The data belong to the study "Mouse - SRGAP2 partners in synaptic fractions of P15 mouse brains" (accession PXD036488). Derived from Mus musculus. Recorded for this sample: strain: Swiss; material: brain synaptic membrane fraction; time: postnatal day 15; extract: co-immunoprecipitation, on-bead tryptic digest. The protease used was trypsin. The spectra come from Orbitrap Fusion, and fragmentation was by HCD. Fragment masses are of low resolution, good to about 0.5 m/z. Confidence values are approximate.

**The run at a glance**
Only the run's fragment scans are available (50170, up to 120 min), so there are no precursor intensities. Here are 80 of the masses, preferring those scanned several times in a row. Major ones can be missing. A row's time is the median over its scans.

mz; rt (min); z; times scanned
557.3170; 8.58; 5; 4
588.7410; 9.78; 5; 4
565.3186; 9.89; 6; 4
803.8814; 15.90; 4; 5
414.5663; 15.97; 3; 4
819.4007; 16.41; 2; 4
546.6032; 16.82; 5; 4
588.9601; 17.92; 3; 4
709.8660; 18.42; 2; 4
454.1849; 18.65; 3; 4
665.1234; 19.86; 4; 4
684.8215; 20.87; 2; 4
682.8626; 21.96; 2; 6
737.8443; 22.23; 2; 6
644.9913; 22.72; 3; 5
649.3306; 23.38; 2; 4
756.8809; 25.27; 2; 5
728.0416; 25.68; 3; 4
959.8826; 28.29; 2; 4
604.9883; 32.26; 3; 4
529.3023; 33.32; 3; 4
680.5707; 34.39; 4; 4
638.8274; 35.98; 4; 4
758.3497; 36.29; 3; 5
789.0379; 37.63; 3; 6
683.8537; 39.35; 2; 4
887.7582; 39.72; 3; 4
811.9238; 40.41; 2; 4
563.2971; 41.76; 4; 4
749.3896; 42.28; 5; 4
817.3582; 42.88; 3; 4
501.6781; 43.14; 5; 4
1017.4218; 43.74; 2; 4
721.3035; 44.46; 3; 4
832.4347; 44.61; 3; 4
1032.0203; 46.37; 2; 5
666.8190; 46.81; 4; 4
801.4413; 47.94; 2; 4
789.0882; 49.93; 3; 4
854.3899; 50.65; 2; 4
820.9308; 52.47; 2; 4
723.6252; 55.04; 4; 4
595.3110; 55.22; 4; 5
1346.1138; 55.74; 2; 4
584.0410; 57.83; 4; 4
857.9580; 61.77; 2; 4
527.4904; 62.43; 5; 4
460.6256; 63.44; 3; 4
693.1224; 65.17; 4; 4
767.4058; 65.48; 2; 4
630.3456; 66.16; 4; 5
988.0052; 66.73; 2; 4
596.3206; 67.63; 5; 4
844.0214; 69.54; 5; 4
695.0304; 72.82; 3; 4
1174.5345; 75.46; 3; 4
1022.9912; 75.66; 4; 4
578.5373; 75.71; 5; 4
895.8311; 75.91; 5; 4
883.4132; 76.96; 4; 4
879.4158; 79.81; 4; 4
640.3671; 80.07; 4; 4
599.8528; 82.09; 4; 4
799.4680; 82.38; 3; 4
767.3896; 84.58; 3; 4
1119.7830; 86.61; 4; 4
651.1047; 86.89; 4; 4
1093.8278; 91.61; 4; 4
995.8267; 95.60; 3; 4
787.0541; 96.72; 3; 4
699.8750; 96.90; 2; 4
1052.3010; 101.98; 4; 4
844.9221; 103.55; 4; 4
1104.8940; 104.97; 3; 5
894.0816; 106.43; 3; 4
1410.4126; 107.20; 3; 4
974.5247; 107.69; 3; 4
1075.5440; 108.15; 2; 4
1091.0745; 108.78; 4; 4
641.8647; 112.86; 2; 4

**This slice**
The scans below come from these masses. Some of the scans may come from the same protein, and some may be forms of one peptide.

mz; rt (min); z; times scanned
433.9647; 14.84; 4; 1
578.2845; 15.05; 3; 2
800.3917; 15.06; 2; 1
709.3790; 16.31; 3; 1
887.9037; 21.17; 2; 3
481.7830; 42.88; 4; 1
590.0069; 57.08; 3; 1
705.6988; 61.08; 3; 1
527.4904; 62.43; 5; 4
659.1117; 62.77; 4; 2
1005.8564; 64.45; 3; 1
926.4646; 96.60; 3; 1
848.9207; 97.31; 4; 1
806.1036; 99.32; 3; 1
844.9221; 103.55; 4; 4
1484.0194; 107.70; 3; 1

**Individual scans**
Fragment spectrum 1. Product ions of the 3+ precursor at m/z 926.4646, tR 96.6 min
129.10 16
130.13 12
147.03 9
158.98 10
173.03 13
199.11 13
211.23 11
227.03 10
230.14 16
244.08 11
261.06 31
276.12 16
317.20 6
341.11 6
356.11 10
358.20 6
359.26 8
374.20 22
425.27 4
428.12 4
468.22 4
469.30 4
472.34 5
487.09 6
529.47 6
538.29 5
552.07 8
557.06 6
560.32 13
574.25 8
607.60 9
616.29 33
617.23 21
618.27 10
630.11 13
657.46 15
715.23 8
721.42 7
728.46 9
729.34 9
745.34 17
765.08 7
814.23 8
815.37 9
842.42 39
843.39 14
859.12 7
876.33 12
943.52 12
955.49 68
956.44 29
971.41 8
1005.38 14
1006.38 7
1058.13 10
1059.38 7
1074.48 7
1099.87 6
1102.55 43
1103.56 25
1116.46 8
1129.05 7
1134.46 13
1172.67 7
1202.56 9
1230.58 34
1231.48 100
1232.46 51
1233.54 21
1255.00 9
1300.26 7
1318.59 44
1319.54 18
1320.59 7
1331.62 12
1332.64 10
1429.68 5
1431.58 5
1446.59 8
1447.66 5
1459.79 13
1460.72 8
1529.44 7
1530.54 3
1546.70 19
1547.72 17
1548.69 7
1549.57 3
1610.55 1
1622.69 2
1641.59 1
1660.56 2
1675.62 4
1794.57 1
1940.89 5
Candidate: TADWRVLLFQTQSPEEMQGWINK
ID confidence: firm, 98%
Protein: PH and SEC7 domain-containing protein 3 (Psd3, Q2PFD7)
What each peak is:
y1-H2O	129.10
y1	147.03
imm W	158.98
b2	173.03
y2-NH3	244.08
y2	261.06
y3-H2O or b6-H2O++	356.11
y3	374.20
b9++	552.07
y4	560.32
y10++ or b10++	616.29
y5	617.23
y5 M+1	618.27
b5	630.11
b11-H2O++	657.46
b12-H2O++	721.42
b6	729.34
y6	745.34
b7	842.42
b7 M+1	843.39
y7	876.33
b8	955.49
b8 M+1	956.44
y8	1005.38
y8 M+1	1006.38
b9	1102.55
b9 M+1	1103.56
y9-H2O	1116.46
y9	1134.46
b20++ or a10	1202.56
b10	1230.58
y10	1231.48
y10 M+1	1232.46
y11	1318.59
y11 M+1	1319.54
b11	1331.62
b11 M+1	1332.64
y12-NH3	1429.68
y12	1446.59
y12 M+1	1447.66
b12	1459.79
b12 M+1	1460.72
b13	1546.70
y14	1675.62

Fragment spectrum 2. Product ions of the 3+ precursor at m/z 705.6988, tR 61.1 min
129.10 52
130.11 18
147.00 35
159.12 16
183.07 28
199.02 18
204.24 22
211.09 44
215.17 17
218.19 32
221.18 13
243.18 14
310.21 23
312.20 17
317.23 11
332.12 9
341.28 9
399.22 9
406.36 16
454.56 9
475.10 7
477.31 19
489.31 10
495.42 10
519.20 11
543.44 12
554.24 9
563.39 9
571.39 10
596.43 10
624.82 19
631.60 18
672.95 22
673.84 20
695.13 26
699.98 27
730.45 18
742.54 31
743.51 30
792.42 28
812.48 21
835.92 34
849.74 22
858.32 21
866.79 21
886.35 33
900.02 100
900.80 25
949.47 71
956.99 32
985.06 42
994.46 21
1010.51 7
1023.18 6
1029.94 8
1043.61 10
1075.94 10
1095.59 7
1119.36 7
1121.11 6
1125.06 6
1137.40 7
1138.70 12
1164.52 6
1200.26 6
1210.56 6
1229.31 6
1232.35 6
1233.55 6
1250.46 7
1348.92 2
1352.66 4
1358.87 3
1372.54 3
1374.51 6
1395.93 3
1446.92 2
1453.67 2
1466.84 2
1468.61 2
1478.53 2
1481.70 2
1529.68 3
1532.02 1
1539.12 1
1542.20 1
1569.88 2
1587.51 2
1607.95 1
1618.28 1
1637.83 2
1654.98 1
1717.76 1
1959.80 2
Candidate: RTPSEAERWLEEVSQVAK
ID confidence: firm, 99%
Protein: Numb-like protein (Numbl, O08919)
What each peak is:
a1 or y1-H2O	129.10
y1	147.00
imm W	159.12
y2	218.19
y3	317.23
b5-NH3	554.24
b5	571.39
y6	631.60
y11++	672.95
precursor-H2O+++	699.98
b12++ or y7-H2O	742.54
b13++	792.42
b14++	835.92
b15++	900.02
b16++	949.47
b17++	985.06
b9-H2O	1095.59
b12-H2O	1466.84

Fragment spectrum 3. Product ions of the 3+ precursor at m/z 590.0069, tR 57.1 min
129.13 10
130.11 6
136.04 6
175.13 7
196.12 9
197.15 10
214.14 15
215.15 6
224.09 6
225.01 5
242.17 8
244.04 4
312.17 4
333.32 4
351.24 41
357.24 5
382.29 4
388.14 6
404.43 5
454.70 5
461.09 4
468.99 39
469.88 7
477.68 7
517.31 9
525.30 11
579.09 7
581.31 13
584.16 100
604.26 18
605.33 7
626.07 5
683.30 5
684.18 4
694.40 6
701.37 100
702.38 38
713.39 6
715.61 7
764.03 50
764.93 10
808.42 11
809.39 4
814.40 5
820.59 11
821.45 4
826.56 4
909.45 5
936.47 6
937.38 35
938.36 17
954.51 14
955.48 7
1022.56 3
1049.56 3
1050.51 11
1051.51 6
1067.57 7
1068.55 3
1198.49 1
Candidate: QLSLRLNELPSTLQR
ID confidence: firm, 99%
Protein: Numb-like protein (Numbl, O08919)
What each peak is:
y1	175.13
a2	214.14
b2-H2O	224.09
b2	242.17
b3-NH3	312.17
y6++	351.24
b8-H2O++	468.99
b8++	477.68
y4	517.31
b9-H2O++	525.30
b5-NH3	581.31
precursor-H2O+++	584.16
y5	604.26
y5 M+1	605.33
b6-NH3	694.40
y6	701.37
y6 M+1	702.38
y13++	764.03
b7-NH3	808.42
b7-NH3 M+1	809.39
y7	814.40
y14++	820.59
b8-H2O	936.47
b8	954.51
b8 M+1	955.48
b9-H2O	1049.56
b9	1067.57
b9 M+1	1068.55

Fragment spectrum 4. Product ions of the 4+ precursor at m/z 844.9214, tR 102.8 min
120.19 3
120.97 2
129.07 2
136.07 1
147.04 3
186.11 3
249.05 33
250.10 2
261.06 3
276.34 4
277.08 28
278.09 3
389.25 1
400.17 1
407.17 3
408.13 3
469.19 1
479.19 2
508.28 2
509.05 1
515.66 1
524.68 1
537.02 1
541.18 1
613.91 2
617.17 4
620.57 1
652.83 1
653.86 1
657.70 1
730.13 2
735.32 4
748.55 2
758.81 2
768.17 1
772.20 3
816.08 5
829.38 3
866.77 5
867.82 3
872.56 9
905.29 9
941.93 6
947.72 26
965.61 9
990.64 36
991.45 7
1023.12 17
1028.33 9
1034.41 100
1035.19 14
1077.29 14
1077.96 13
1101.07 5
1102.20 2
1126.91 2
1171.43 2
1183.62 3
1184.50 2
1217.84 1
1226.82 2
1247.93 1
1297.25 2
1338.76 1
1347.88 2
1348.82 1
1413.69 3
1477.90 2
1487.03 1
Candidate: FEMEQNLRQGVDADINGLRQVLDNLTMEK
ID confidence: firm, 99%
Protein: Keratin, type I cytoskeletal 9 (KRT9, P35527, Homo sapiens) (or a close relative), a common contaminant
What each peak is:
y1-H2O	129.07
y1	147.04
a2	249.05
b2	277.08
y3	407.17
b3	408.13
b10++	617.17
y6	735.32
y14++	816.08
y22+++	829.38
y23+++	866.77
y15++	872.56
y25+++	947.72
y17++	965.61
y26+++	990.64
y18++	1023.12
y27-H2O+++	1028.33
y27+++	1034.41
y28+++	1077.29
y20++	1101.07
y24-H2O++	1347.88

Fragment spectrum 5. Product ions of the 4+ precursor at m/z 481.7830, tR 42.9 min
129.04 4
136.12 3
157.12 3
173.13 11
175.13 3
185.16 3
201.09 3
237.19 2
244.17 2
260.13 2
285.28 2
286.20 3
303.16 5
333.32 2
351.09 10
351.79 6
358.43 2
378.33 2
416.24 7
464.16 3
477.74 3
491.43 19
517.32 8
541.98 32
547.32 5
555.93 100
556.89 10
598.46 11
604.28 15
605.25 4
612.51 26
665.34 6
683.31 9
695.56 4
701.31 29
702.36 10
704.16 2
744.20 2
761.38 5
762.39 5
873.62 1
Compared with scan 3, this peptide measures about 156.10 Da heavier. Recurring here: that scan's y1, y4, y5, y6 and y6++. Shifted by that mass, divided by the ion's charge: scan 3's b8++ to 555.93 (b9++ here).
Candidate: RQLSLRLNELPSTLQR
ID confidence: firm, 99%
Protein: Numb-like protein (Numbl, O08919)
What each peak is:
a1	129.04
y1-H2O	157.12
y1	175.13
y2-NH3	286.20
y2	303.16
y6++	351.09
y3	416.24
b8++	491.43
y4	517.32
b9++	555.93
b5	598.46
y5	604.28
y5 M+1	605.25
b10++	612.51
y6-H2O	683.31
y6	701.31
y6 M+1	702.36

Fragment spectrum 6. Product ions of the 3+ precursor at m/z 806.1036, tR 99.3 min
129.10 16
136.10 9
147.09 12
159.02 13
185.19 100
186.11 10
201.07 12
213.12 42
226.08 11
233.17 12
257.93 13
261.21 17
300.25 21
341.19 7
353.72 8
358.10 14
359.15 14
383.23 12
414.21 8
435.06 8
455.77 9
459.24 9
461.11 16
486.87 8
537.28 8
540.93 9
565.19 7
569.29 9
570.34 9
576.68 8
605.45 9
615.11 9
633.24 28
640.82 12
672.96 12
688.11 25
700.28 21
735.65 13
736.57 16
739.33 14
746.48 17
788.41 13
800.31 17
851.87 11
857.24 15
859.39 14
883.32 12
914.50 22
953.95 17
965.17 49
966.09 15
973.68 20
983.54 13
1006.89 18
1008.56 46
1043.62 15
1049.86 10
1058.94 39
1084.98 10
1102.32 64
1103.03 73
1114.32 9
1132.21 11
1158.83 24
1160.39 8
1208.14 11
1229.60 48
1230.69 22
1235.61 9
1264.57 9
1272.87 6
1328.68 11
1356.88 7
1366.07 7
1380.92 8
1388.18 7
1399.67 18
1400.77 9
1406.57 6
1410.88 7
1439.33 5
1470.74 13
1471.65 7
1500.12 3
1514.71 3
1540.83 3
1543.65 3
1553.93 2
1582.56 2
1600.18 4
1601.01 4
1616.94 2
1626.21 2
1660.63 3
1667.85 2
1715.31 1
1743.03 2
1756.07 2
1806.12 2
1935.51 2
Candidate: VLSTSTDLEAAVADALLLGDARSK
ID confidence: firm, 99%
Protein: a variant or close relative of CLIP-associating protein 1 (Clasp1, Q80TV8)
What each peak is:
y1-H2O	129.10
y1	147.09
a2	185.19
b2	213.12
b3	300.25
b4-H2O	383.23
y4	461.11
y9++	486.87
y12++ or y6-H2O	615.11
y6	633.24
y20+++	672.96
y14++	700.28
y22+++ or y15++	735.65
y7	746.48
y17++	857.24
y8	859.39
y18++	914.50
y19++	965.17
y20++	1008.56
y10	1043.62
y21++	1058.94
y22++	1103.03
y11 or y23++	1158.83
y12	1229.60
y12 M+1	1230.69
y13	1328.68
y14	1399.67
y14 M+1	1400.77
y15	1470.74
y15 M+1	1471.65

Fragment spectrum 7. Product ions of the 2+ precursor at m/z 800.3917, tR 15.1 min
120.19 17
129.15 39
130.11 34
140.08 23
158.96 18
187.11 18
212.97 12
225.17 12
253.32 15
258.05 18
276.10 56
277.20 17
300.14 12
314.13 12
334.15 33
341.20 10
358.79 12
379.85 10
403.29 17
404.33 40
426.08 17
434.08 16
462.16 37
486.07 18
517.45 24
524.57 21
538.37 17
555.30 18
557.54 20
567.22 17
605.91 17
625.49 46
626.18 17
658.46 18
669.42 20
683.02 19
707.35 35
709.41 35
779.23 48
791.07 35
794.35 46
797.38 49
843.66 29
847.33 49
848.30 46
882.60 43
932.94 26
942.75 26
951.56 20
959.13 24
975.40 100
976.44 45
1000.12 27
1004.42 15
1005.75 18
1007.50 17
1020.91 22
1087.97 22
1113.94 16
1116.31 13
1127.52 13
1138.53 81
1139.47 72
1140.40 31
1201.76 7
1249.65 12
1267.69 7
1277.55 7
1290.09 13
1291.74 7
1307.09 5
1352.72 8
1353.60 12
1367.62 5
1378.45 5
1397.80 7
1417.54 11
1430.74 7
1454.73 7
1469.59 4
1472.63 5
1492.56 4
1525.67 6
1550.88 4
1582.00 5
Candidate: ADFQYQESNLRTK
ID confidence: firm, 99%
Protein: Protein FAM76B (Fam76b, Q80XP8)
What each peak is:
imm F	120.19
y1-H2O	129.15
a2	158.96
b2	187.11
b3	334.15
y3	404.33
a4	434.08
b4	462.16
y4	517.45
b5	625.49
y11++	707.35
precursor-H2O++	791.07
y7	847.33
y8	975.40
y8 M+1	976.44
y9	1138.53
y9 M+1	1139.47
y10-NH3	1249.65
b11	1352.72

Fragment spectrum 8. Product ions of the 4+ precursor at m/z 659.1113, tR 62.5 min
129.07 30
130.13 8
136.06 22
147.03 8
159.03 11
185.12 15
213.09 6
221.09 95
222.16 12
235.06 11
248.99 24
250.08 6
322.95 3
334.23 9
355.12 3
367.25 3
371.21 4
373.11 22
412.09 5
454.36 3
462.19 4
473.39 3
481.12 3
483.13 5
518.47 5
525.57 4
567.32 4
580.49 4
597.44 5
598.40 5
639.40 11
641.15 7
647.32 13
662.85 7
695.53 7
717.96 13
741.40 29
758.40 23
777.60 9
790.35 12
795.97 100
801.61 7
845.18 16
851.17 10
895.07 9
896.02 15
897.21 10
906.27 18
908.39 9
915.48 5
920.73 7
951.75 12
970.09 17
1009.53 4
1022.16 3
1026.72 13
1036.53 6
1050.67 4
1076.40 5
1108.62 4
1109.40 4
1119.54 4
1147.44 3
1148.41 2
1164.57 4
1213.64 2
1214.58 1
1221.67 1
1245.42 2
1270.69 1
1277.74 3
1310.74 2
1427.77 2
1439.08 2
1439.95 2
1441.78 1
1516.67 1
Candidate: TFYAVLKGTVLYLQKDEYKPEK
ID confidence: firm, 99%
Protein: PH and SEC7 domain-containing protein 3 (Psd3, Q2PFD7)
What each peak is:
y1-H2O	129.07
imm Y	136.06
y1	147.03
a2	221.09
b2	248.99
y3-H2O	355.12
y3	373.11
b3	412.09
y11+++	481.12
b4	483.13
b11++	597.44
y10++	639.40
y5-NH3 or y16+++	647.32
b6	695.53
y18+++	717.96
y19+++	741.40
y12++	777.60
y20+++	795.97
y21+++	845.18
y15++	906.27
y7	908.39
y16++	970.09
y17++	1026.72
y8	1036.53
y18++	1076.40
y9	1164.57
y10	1277.74

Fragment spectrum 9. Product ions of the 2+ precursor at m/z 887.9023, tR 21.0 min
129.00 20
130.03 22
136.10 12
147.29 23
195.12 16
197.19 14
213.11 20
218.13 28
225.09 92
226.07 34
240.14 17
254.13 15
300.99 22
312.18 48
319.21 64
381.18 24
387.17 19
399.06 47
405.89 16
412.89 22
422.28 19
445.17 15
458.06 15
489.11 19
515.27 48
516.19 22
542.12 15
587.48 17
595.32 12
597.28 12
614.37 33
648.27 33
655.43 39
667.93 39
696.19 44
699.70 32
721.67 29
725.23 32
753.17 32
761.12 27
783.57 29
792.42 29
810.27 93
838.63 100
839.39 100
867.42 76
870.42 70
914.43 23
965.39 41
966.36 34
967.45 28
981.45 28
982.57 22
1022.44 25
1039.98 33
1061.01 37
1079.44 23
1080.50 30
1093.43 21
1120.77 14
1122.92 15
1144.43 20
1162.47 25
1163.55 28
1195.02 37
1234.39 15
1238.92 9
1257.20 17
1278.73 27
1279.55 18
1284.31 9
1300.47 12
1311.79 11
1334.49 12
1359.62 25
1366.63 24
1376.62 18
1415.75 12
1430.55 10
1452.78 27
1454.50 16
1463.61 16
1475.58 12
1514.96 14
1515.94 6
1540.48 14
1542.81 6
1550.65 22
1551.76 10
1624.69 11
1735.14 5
Candidate: SHSSPSLNPDAS(ph)PVTAK
ID confidence: firm, 99%
Protein: PH and SEC7 domain-containing protein 3 (Psd3, Q2PFD7)
What each peak is:
y1-H2O	129.00
y1-NH3	130.03
y1	147.29
a2	197.19
y2	218.13
b2	225.09
b3	312.18
y3	319.21
b4-H2O	381.18
b4	399.06
b8++	405.89
y5	515.27
y5 M+1	516.19
y7-H3PO4	655.43
b7	696.19
y7	753.17
b8-H2O	792.42
b8	810.27
precursor-H3PO4++	838.63
y9-H3PO4	867.42
y9	965.39
y10-H3PO4	981.45
y10-H3PO4 M+1	982.57
b10	1022.44
y10	1079.44
b11	1093.43
b12-H3PO4	1162.47
y13-H3PO4	1278.73
y13-NH3	1359.62
y13	1376.62
y15-H3PO4	1452.78
y14	1463.61
b15-NH3	1540.48
y15	1550.65
y15 M+1	1551.76

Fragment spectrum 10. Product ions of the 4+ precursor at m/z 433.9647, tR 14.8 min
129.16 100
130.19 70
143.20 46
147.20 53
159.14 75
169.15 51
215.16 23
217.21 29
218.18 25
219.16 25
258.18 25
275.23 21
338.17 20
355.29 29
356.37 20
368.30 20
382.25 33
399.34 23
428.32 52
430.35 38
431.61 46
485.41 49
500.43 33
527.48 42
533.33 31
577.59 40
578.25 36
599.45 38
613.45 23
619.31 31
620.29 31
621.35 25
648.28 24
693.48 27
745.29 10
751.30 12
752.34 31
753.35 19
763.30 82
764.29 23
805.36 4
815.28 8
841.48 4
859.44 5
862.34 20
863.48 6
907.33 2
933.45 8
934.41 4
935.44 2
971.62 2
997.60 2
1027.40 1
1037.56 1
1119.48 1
Candidate: NEKLEWAVDDEEKK
ID confidence: firm, 99%
Protein: PH and SEC7 domain-containing protein 3 (Psd3, Q2PFD7)
What each peak is:
y1-H2O	129.16
y1	147.20
imm W	159.14
y2-NH3	258.18
y2	275.23
b3-NH3	355.29
y6++	382.25
y7++	431.61
b4	485.41
y4	533.33
y5	648.28
y12++ or y6-H2O	745.29
y6	763.30
y6 M+1	764.29
y7	862.34
y7 M+1	863.48
y8	933.45
y8 M+1	934.41
y9	1119.48

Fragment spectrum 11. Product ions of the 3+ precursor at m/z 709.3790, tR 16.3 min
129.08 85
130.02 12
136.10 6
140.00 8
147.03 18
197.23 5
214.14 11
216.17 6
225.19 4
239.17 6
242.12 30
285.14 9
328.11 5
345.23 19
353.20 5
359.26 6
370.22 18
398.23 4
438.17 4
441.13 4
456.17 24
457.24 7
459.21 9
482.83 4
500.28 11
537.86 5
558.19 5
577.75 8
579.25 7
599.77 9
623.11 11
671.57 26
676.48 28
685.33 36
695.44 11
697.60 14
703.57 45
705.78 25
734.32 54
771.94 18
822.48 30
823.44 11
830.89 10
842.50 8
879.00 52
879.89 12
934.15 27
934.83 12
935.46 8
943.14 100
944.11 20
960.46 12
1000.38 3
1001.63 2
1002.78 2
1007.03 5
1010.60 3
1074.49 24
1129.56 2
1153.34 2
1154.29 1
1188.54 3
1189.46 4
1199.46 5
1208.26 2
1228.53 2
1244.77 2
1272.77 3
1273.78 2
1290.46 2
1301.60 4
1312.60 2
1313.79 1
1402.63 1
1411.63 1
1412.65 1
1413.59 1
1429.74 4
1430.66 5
Candidate: LKQITTELAEHRSYPPDK
ID confidence: firm, 99%
Protein: PH and SEC7 domain-containing protein 3 (Psd3, Q2PFD7)
What each peak is:
y1-H2O	129.08
imm Y	136.10
y1	147.03
a2	214.14
b2-NH3	225.19
b2	242.12
b3-NH3	353.20
y3	359.26
b3	370.22
y4	456.17
y4 M+1	457.24
b9++ or y8++	500.28
b6	685.33
precursor-H2O+++	703.57
y13++	771.94
y14++	822.48
y15++	879.00
y16-H2O++	934.15
y16++	943.14
y17++	1007.03
y10	1199.46
y11	1312.60
y11 M+1	1313.79

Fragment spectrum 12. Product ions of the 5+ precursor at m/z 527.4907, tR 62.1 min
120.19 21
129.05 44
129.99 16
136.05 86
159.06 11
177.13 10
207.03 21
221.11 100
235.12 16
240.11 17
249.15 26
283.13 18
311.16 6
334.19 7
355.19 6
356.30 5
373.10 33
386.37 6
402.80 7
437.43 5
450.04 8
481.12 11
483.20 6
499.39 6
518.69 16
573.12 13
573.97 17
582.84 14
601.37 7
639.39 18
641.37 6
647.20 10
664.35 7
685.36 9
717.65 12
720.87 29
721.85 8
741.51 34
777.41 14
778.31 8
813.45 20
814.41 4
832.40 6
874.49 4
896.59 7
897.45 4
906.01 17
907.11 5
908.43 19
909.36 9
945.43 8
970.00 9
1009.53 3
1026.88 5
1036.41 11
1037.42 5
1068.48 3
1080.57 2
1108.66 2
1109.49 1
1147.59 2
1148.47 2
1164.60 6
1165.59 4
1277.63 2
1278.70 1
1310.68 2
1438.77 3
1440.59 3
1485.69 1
Same neutral mass as scan 8, in a different charge state and at about the same time. The peaks in common include scan 8's y10++, y11+++, y12++, y15++, y16++, y17++, y18+++ and y19+++.
Candidate: TFYAVLKGTVLYLQKDEYKPEK
ID confidence: firm, 99%
Protein: PH and SEC7 domain-containing protein 3 (Psd3, Q2PFD7)
What each peak is:
imm F	120.19
y1-H2O	129.05
imm Y	136.05
a2	221.11
b2	249.15
y3-H2O	355.19
y3	373.10
y11+++	481.12
y8++ or y12+++	518.69
y9++	582.84
y10++	639.39
y16+++ or y5-NH3	647.20
y5	664.35
y18+++	717.65
y11++	720.87
y19+++	741.51
y12++	777.41
y15++	906.01
y7	908.43
y7 M+1	909.36
y16++	970.00
y17++	1026.88
y8	1036.41
y8 M+1	1037.42
b10	1080.57
y9-NH3	1147.59
y9	1164.60
y9 M+1	1165.59
y10	1277.63
y10 M+1	1278.70
y11	1440.59

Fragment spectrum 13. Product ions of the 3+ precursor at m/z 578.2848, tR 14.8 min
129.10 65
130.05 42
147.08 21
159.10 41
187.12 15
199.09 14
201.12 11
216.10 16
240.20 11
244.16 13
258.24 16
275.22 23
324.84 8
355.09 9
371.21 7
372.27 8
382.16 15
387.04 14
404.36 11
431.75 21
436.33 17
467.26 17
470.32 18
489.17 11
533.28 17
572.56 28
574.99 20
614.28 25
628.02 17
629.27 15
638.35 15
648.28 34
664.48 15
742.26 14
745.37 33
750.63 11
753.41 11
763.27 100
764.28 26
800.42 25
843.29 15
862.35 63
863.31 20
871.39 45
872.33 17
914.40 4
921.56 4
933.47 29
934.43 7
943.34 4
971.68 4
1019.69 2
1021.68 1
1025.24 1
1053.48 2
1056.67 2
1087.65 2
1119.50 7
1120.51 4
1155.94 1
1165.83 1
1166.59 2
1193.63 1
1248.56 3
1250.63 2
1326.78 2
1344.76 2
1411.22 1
The same neutral mass as scan 10, in a different charge state and at about the same time. Shared peaks include that scan's y4, y5, y6, y6++, y7, y7++, y8 and y9.
Candidate: NEKLEWAVDDEEKK
ID confidence: firm, 99%
Protein: PH and SEC7 domain-containing protein 3 (Psd3, Q2PFD7)
What each peak is:
y1-H2O	129.10
y1	147.08
imm W	159.10
a2	216.10
b2	244.16
y2-NH3 or y4-H2O++	258.24
y2	275.22
y5++	324.84
b3-NH3	355.09
b3	372.27
y6++	382.16
y3	404.36
y7++	431.75
b7++	436.33
b4-H2O or y8++	467.26
y4	533.28
precursor-H2O+++	572.56
b5	614.28
y5	648.28
y12++	745.37
y6	763.27
y6 M+1	764.28
b6	800.42
y7	862.35
y7 M+1	863.31
b7	871.39
b7 M+1	872.33
y8	933.47
y8 M+1	934.43
y9	1119.50
y9 M+1	1120.51
y10	1248.56

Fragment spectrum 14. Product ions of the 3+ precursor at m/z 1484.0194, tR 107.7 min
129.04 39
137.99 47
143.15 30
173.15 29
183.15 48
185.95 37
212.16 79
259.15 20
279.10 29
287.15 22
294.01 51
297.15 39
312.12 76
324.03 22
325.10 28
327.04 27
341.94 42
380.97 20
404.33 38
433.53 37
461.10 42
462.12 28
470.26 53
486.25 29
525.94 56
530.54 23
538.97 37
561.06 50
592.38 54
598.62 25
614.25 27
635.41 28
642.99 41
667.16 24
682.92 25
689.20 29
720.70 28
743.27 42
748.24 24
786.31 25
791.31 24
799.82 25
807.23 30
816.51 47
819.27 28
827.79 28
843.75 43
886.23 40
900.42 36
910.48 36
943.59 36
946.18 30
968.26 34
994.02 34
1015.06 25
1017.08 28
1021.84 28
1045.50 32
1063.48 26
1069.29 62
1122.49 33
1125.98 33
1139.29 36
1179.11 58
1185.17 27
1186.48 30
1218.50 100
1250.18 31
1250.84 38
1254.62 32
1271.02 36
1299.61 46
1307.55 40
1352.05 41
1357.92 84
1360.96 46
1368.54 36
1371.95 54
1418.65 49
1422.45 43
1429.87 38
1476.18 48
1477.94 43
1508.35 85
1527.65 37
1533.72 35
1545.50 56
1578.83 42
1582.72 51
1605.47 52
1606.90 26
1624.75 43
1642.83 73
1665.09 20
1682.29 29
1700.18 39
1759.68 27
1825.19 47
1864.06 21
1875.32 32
Candidate: not identified

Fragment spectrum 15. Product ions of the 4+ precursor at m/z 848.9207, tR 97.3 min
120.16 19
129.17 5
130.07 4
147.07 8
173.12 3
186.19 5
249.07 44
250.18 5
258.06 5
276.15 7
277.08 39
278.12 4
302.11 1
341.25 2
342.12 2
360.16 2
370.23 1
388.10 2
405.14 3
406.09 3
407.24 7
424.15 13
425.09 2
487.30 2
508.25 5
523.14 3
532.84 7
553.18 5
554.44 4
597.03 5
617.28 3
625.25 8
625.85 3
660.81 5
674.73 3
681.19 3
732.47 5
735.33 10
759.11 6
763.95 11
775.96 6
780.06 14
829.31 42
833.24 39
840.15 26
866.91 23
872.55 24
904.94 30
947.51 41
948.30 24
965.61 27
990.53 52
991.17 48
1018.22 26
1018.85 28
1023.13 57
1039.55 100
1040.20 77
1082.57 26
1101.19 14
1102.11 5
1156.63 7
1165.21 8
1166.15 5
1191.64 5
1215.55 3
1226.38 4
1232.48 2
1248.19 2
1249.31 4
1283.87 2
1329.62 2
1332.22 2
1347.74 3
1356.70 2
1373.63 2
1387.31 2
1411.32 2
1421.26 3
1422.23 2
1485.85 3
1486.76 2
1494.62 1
Compared with scan 4, the neutral mass is about 16.00 Da heavier. Shared peaks include that scan's y15++, y17++, y18++, y20++, y22+++, y23+++, y25+++ and y26+++. Moved by the same mass, divided by the ion's charge: scan 4's b3 to 424.15, b10++ to 625.25, y27+++ to 1039.55, y28+++ to 1082.57.
Candidate: FEM(ox)EQNLRQGVDADINGLRQVLDNLTMEK
ID confidence: firm, 99%
Protein: Keratin, type I cytoskeletal 9 (KRT9, P35527, Homo sapiens) (or a close relative), a common contaminant
What each peak is:
imm F	120.16
y1	147.07
a2	249.07
y2-H2O	258.06
y2	276.15
b2	277.08
y3	407.24
b3	424.15
b3 M+1	425.09
y4	508.25
b8++	532.84
b4	553.18
b10++	625.25
b5	681.19
b12++	732.47
y6	735.33
y22+++	829.31
y7-NH3	833.24
y23+++	866.91
y15++	872.55
y24+++	904.94
y25+++	947.51
y17++	965.61
y26+++	990.53
y18++	1023.13
y27+++	1039.55
b27+++	1040.20
y28+++	1082.57
y20++	1101.19
y21++	1165.21
b21++	1215.55
b10-NH3	1232.48

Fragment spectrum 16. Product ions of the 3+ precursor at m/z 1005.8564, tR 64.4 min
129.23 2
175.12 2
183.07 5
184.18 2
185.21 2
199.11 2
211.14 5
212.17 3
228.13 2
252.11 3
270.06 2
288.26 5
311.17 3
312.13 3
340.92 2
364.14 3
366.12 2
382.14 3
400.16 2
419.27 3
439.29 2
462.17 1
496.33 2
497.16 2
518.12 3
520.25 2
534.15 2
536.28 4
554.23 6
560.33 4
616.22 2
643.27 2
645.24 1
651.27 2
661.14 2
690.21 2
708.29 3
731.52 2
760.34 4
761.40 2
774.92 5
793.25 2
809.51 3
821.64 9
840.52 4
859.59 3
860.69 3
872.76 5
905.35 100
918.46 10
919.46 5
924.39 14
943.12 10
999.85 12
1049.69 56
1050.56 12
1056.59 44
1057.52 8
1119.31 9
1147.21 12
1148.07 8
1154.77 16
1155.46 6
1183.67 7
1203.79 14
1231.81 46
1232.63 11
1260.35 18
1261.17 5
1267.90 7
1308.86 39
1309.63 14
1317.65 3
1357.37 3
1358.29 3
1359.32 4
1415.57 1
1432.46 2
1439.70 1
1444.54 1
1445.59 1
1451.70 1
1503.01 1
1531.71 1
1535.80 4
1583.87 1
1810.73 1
Candidate: STGGPPGPGPLPGPQGLSSSSGSRELLGAELR
ID confidence: good, 90%
Protein: Arf-GAP with GTPase, ANK repeat and PH domain-containing protein 2 (Agap2, Q3UHD9)
What each peak is:
y1	175.12
b3-H2O	228.13
y2	288.26
b5-H2O	382.14
b6	497.16
b7-H2O	536.28
b7	554.23
b8	651.27
b9	708.29
y15++	774.92
b19++ or y25+++	821.64
y26+++	840.52
y28+++	905.35
b11	918.46
b11 M+1	919.46
y29+++ or y18++	924.39
y30+++	943.12
precursor-H2O+++	999.85
y21++	1049.69
y9	1056.59
y9 M+1	1057.52
y23++	1154.77
y25++	1231.81
y26++	1260.35
y27++	1308.86
y28++	1357.37

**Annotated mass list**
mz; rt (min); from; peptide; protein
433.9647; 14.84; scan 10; NEKLEWAVDDEEKK; Psd3
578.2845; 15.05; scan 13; NEKLEWAVDDEEKK; Psd3
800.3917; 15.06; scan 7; ADFQYQESNLRTK; Fam76b
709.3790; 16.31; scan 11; LKQITTELAEHRSYPPDK; Psd3
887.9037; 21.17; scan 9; SHSSPSLNPDAS(ph)PVTAK; Psd3
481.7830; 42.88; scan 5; RQLSLRLNELPSTLQR; Numbl
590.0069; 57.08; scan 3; QLSLRLNELPSTLQR; Numbl
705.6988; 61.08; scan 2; RTPSEAERWLEEVSQVAK; Numbl
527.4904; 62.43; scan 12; TFYAVLKGTVLYLQKDEYKPEK; Psd3
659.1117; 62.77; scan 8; TFYAVLKGTVLYLQKDEYKPEK; Psd3
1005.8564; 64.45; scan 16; STGGPPGPGPLPGPQGLSSSSGSRELLGAELR; Agap2
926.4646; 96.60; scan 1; TADWRVLLFQTQSPEEMQGWINK; Psd3
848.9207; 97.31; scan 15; FEM(ox)EQNLRQGVDADINGLRQVLDNLTMEK; KRT9 of Homo sapiens (or a close relative), a contaminant
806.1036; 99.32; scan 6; VLSTSTDLEAAVADALLLGDARSK; a variant or close relative of Clasp1
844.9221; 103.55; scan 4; FEMEQNLRQGVDADINGLRQVLDNLTMEK; KRT9 of Homo sapiens (or a close relative), a contaminant
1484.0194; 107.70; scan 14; unknown; -

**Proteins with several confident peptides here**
- Scans 1, 8, 9, 10, 11, 12 and 13: 5 peptides of PH and SEC7 domain-containing protein 3 (Psd3, Q2PFD7). These scans cover residues 722-735, 803-824, 859-881, 929-946 and 998-1014 of its 1037 residues.
- Scans 2, 3 and 5: 3 peptides of Numb-like protein (Numbl, O08919). These scans cover residues 321-336 and 408-425 of its 604 residues.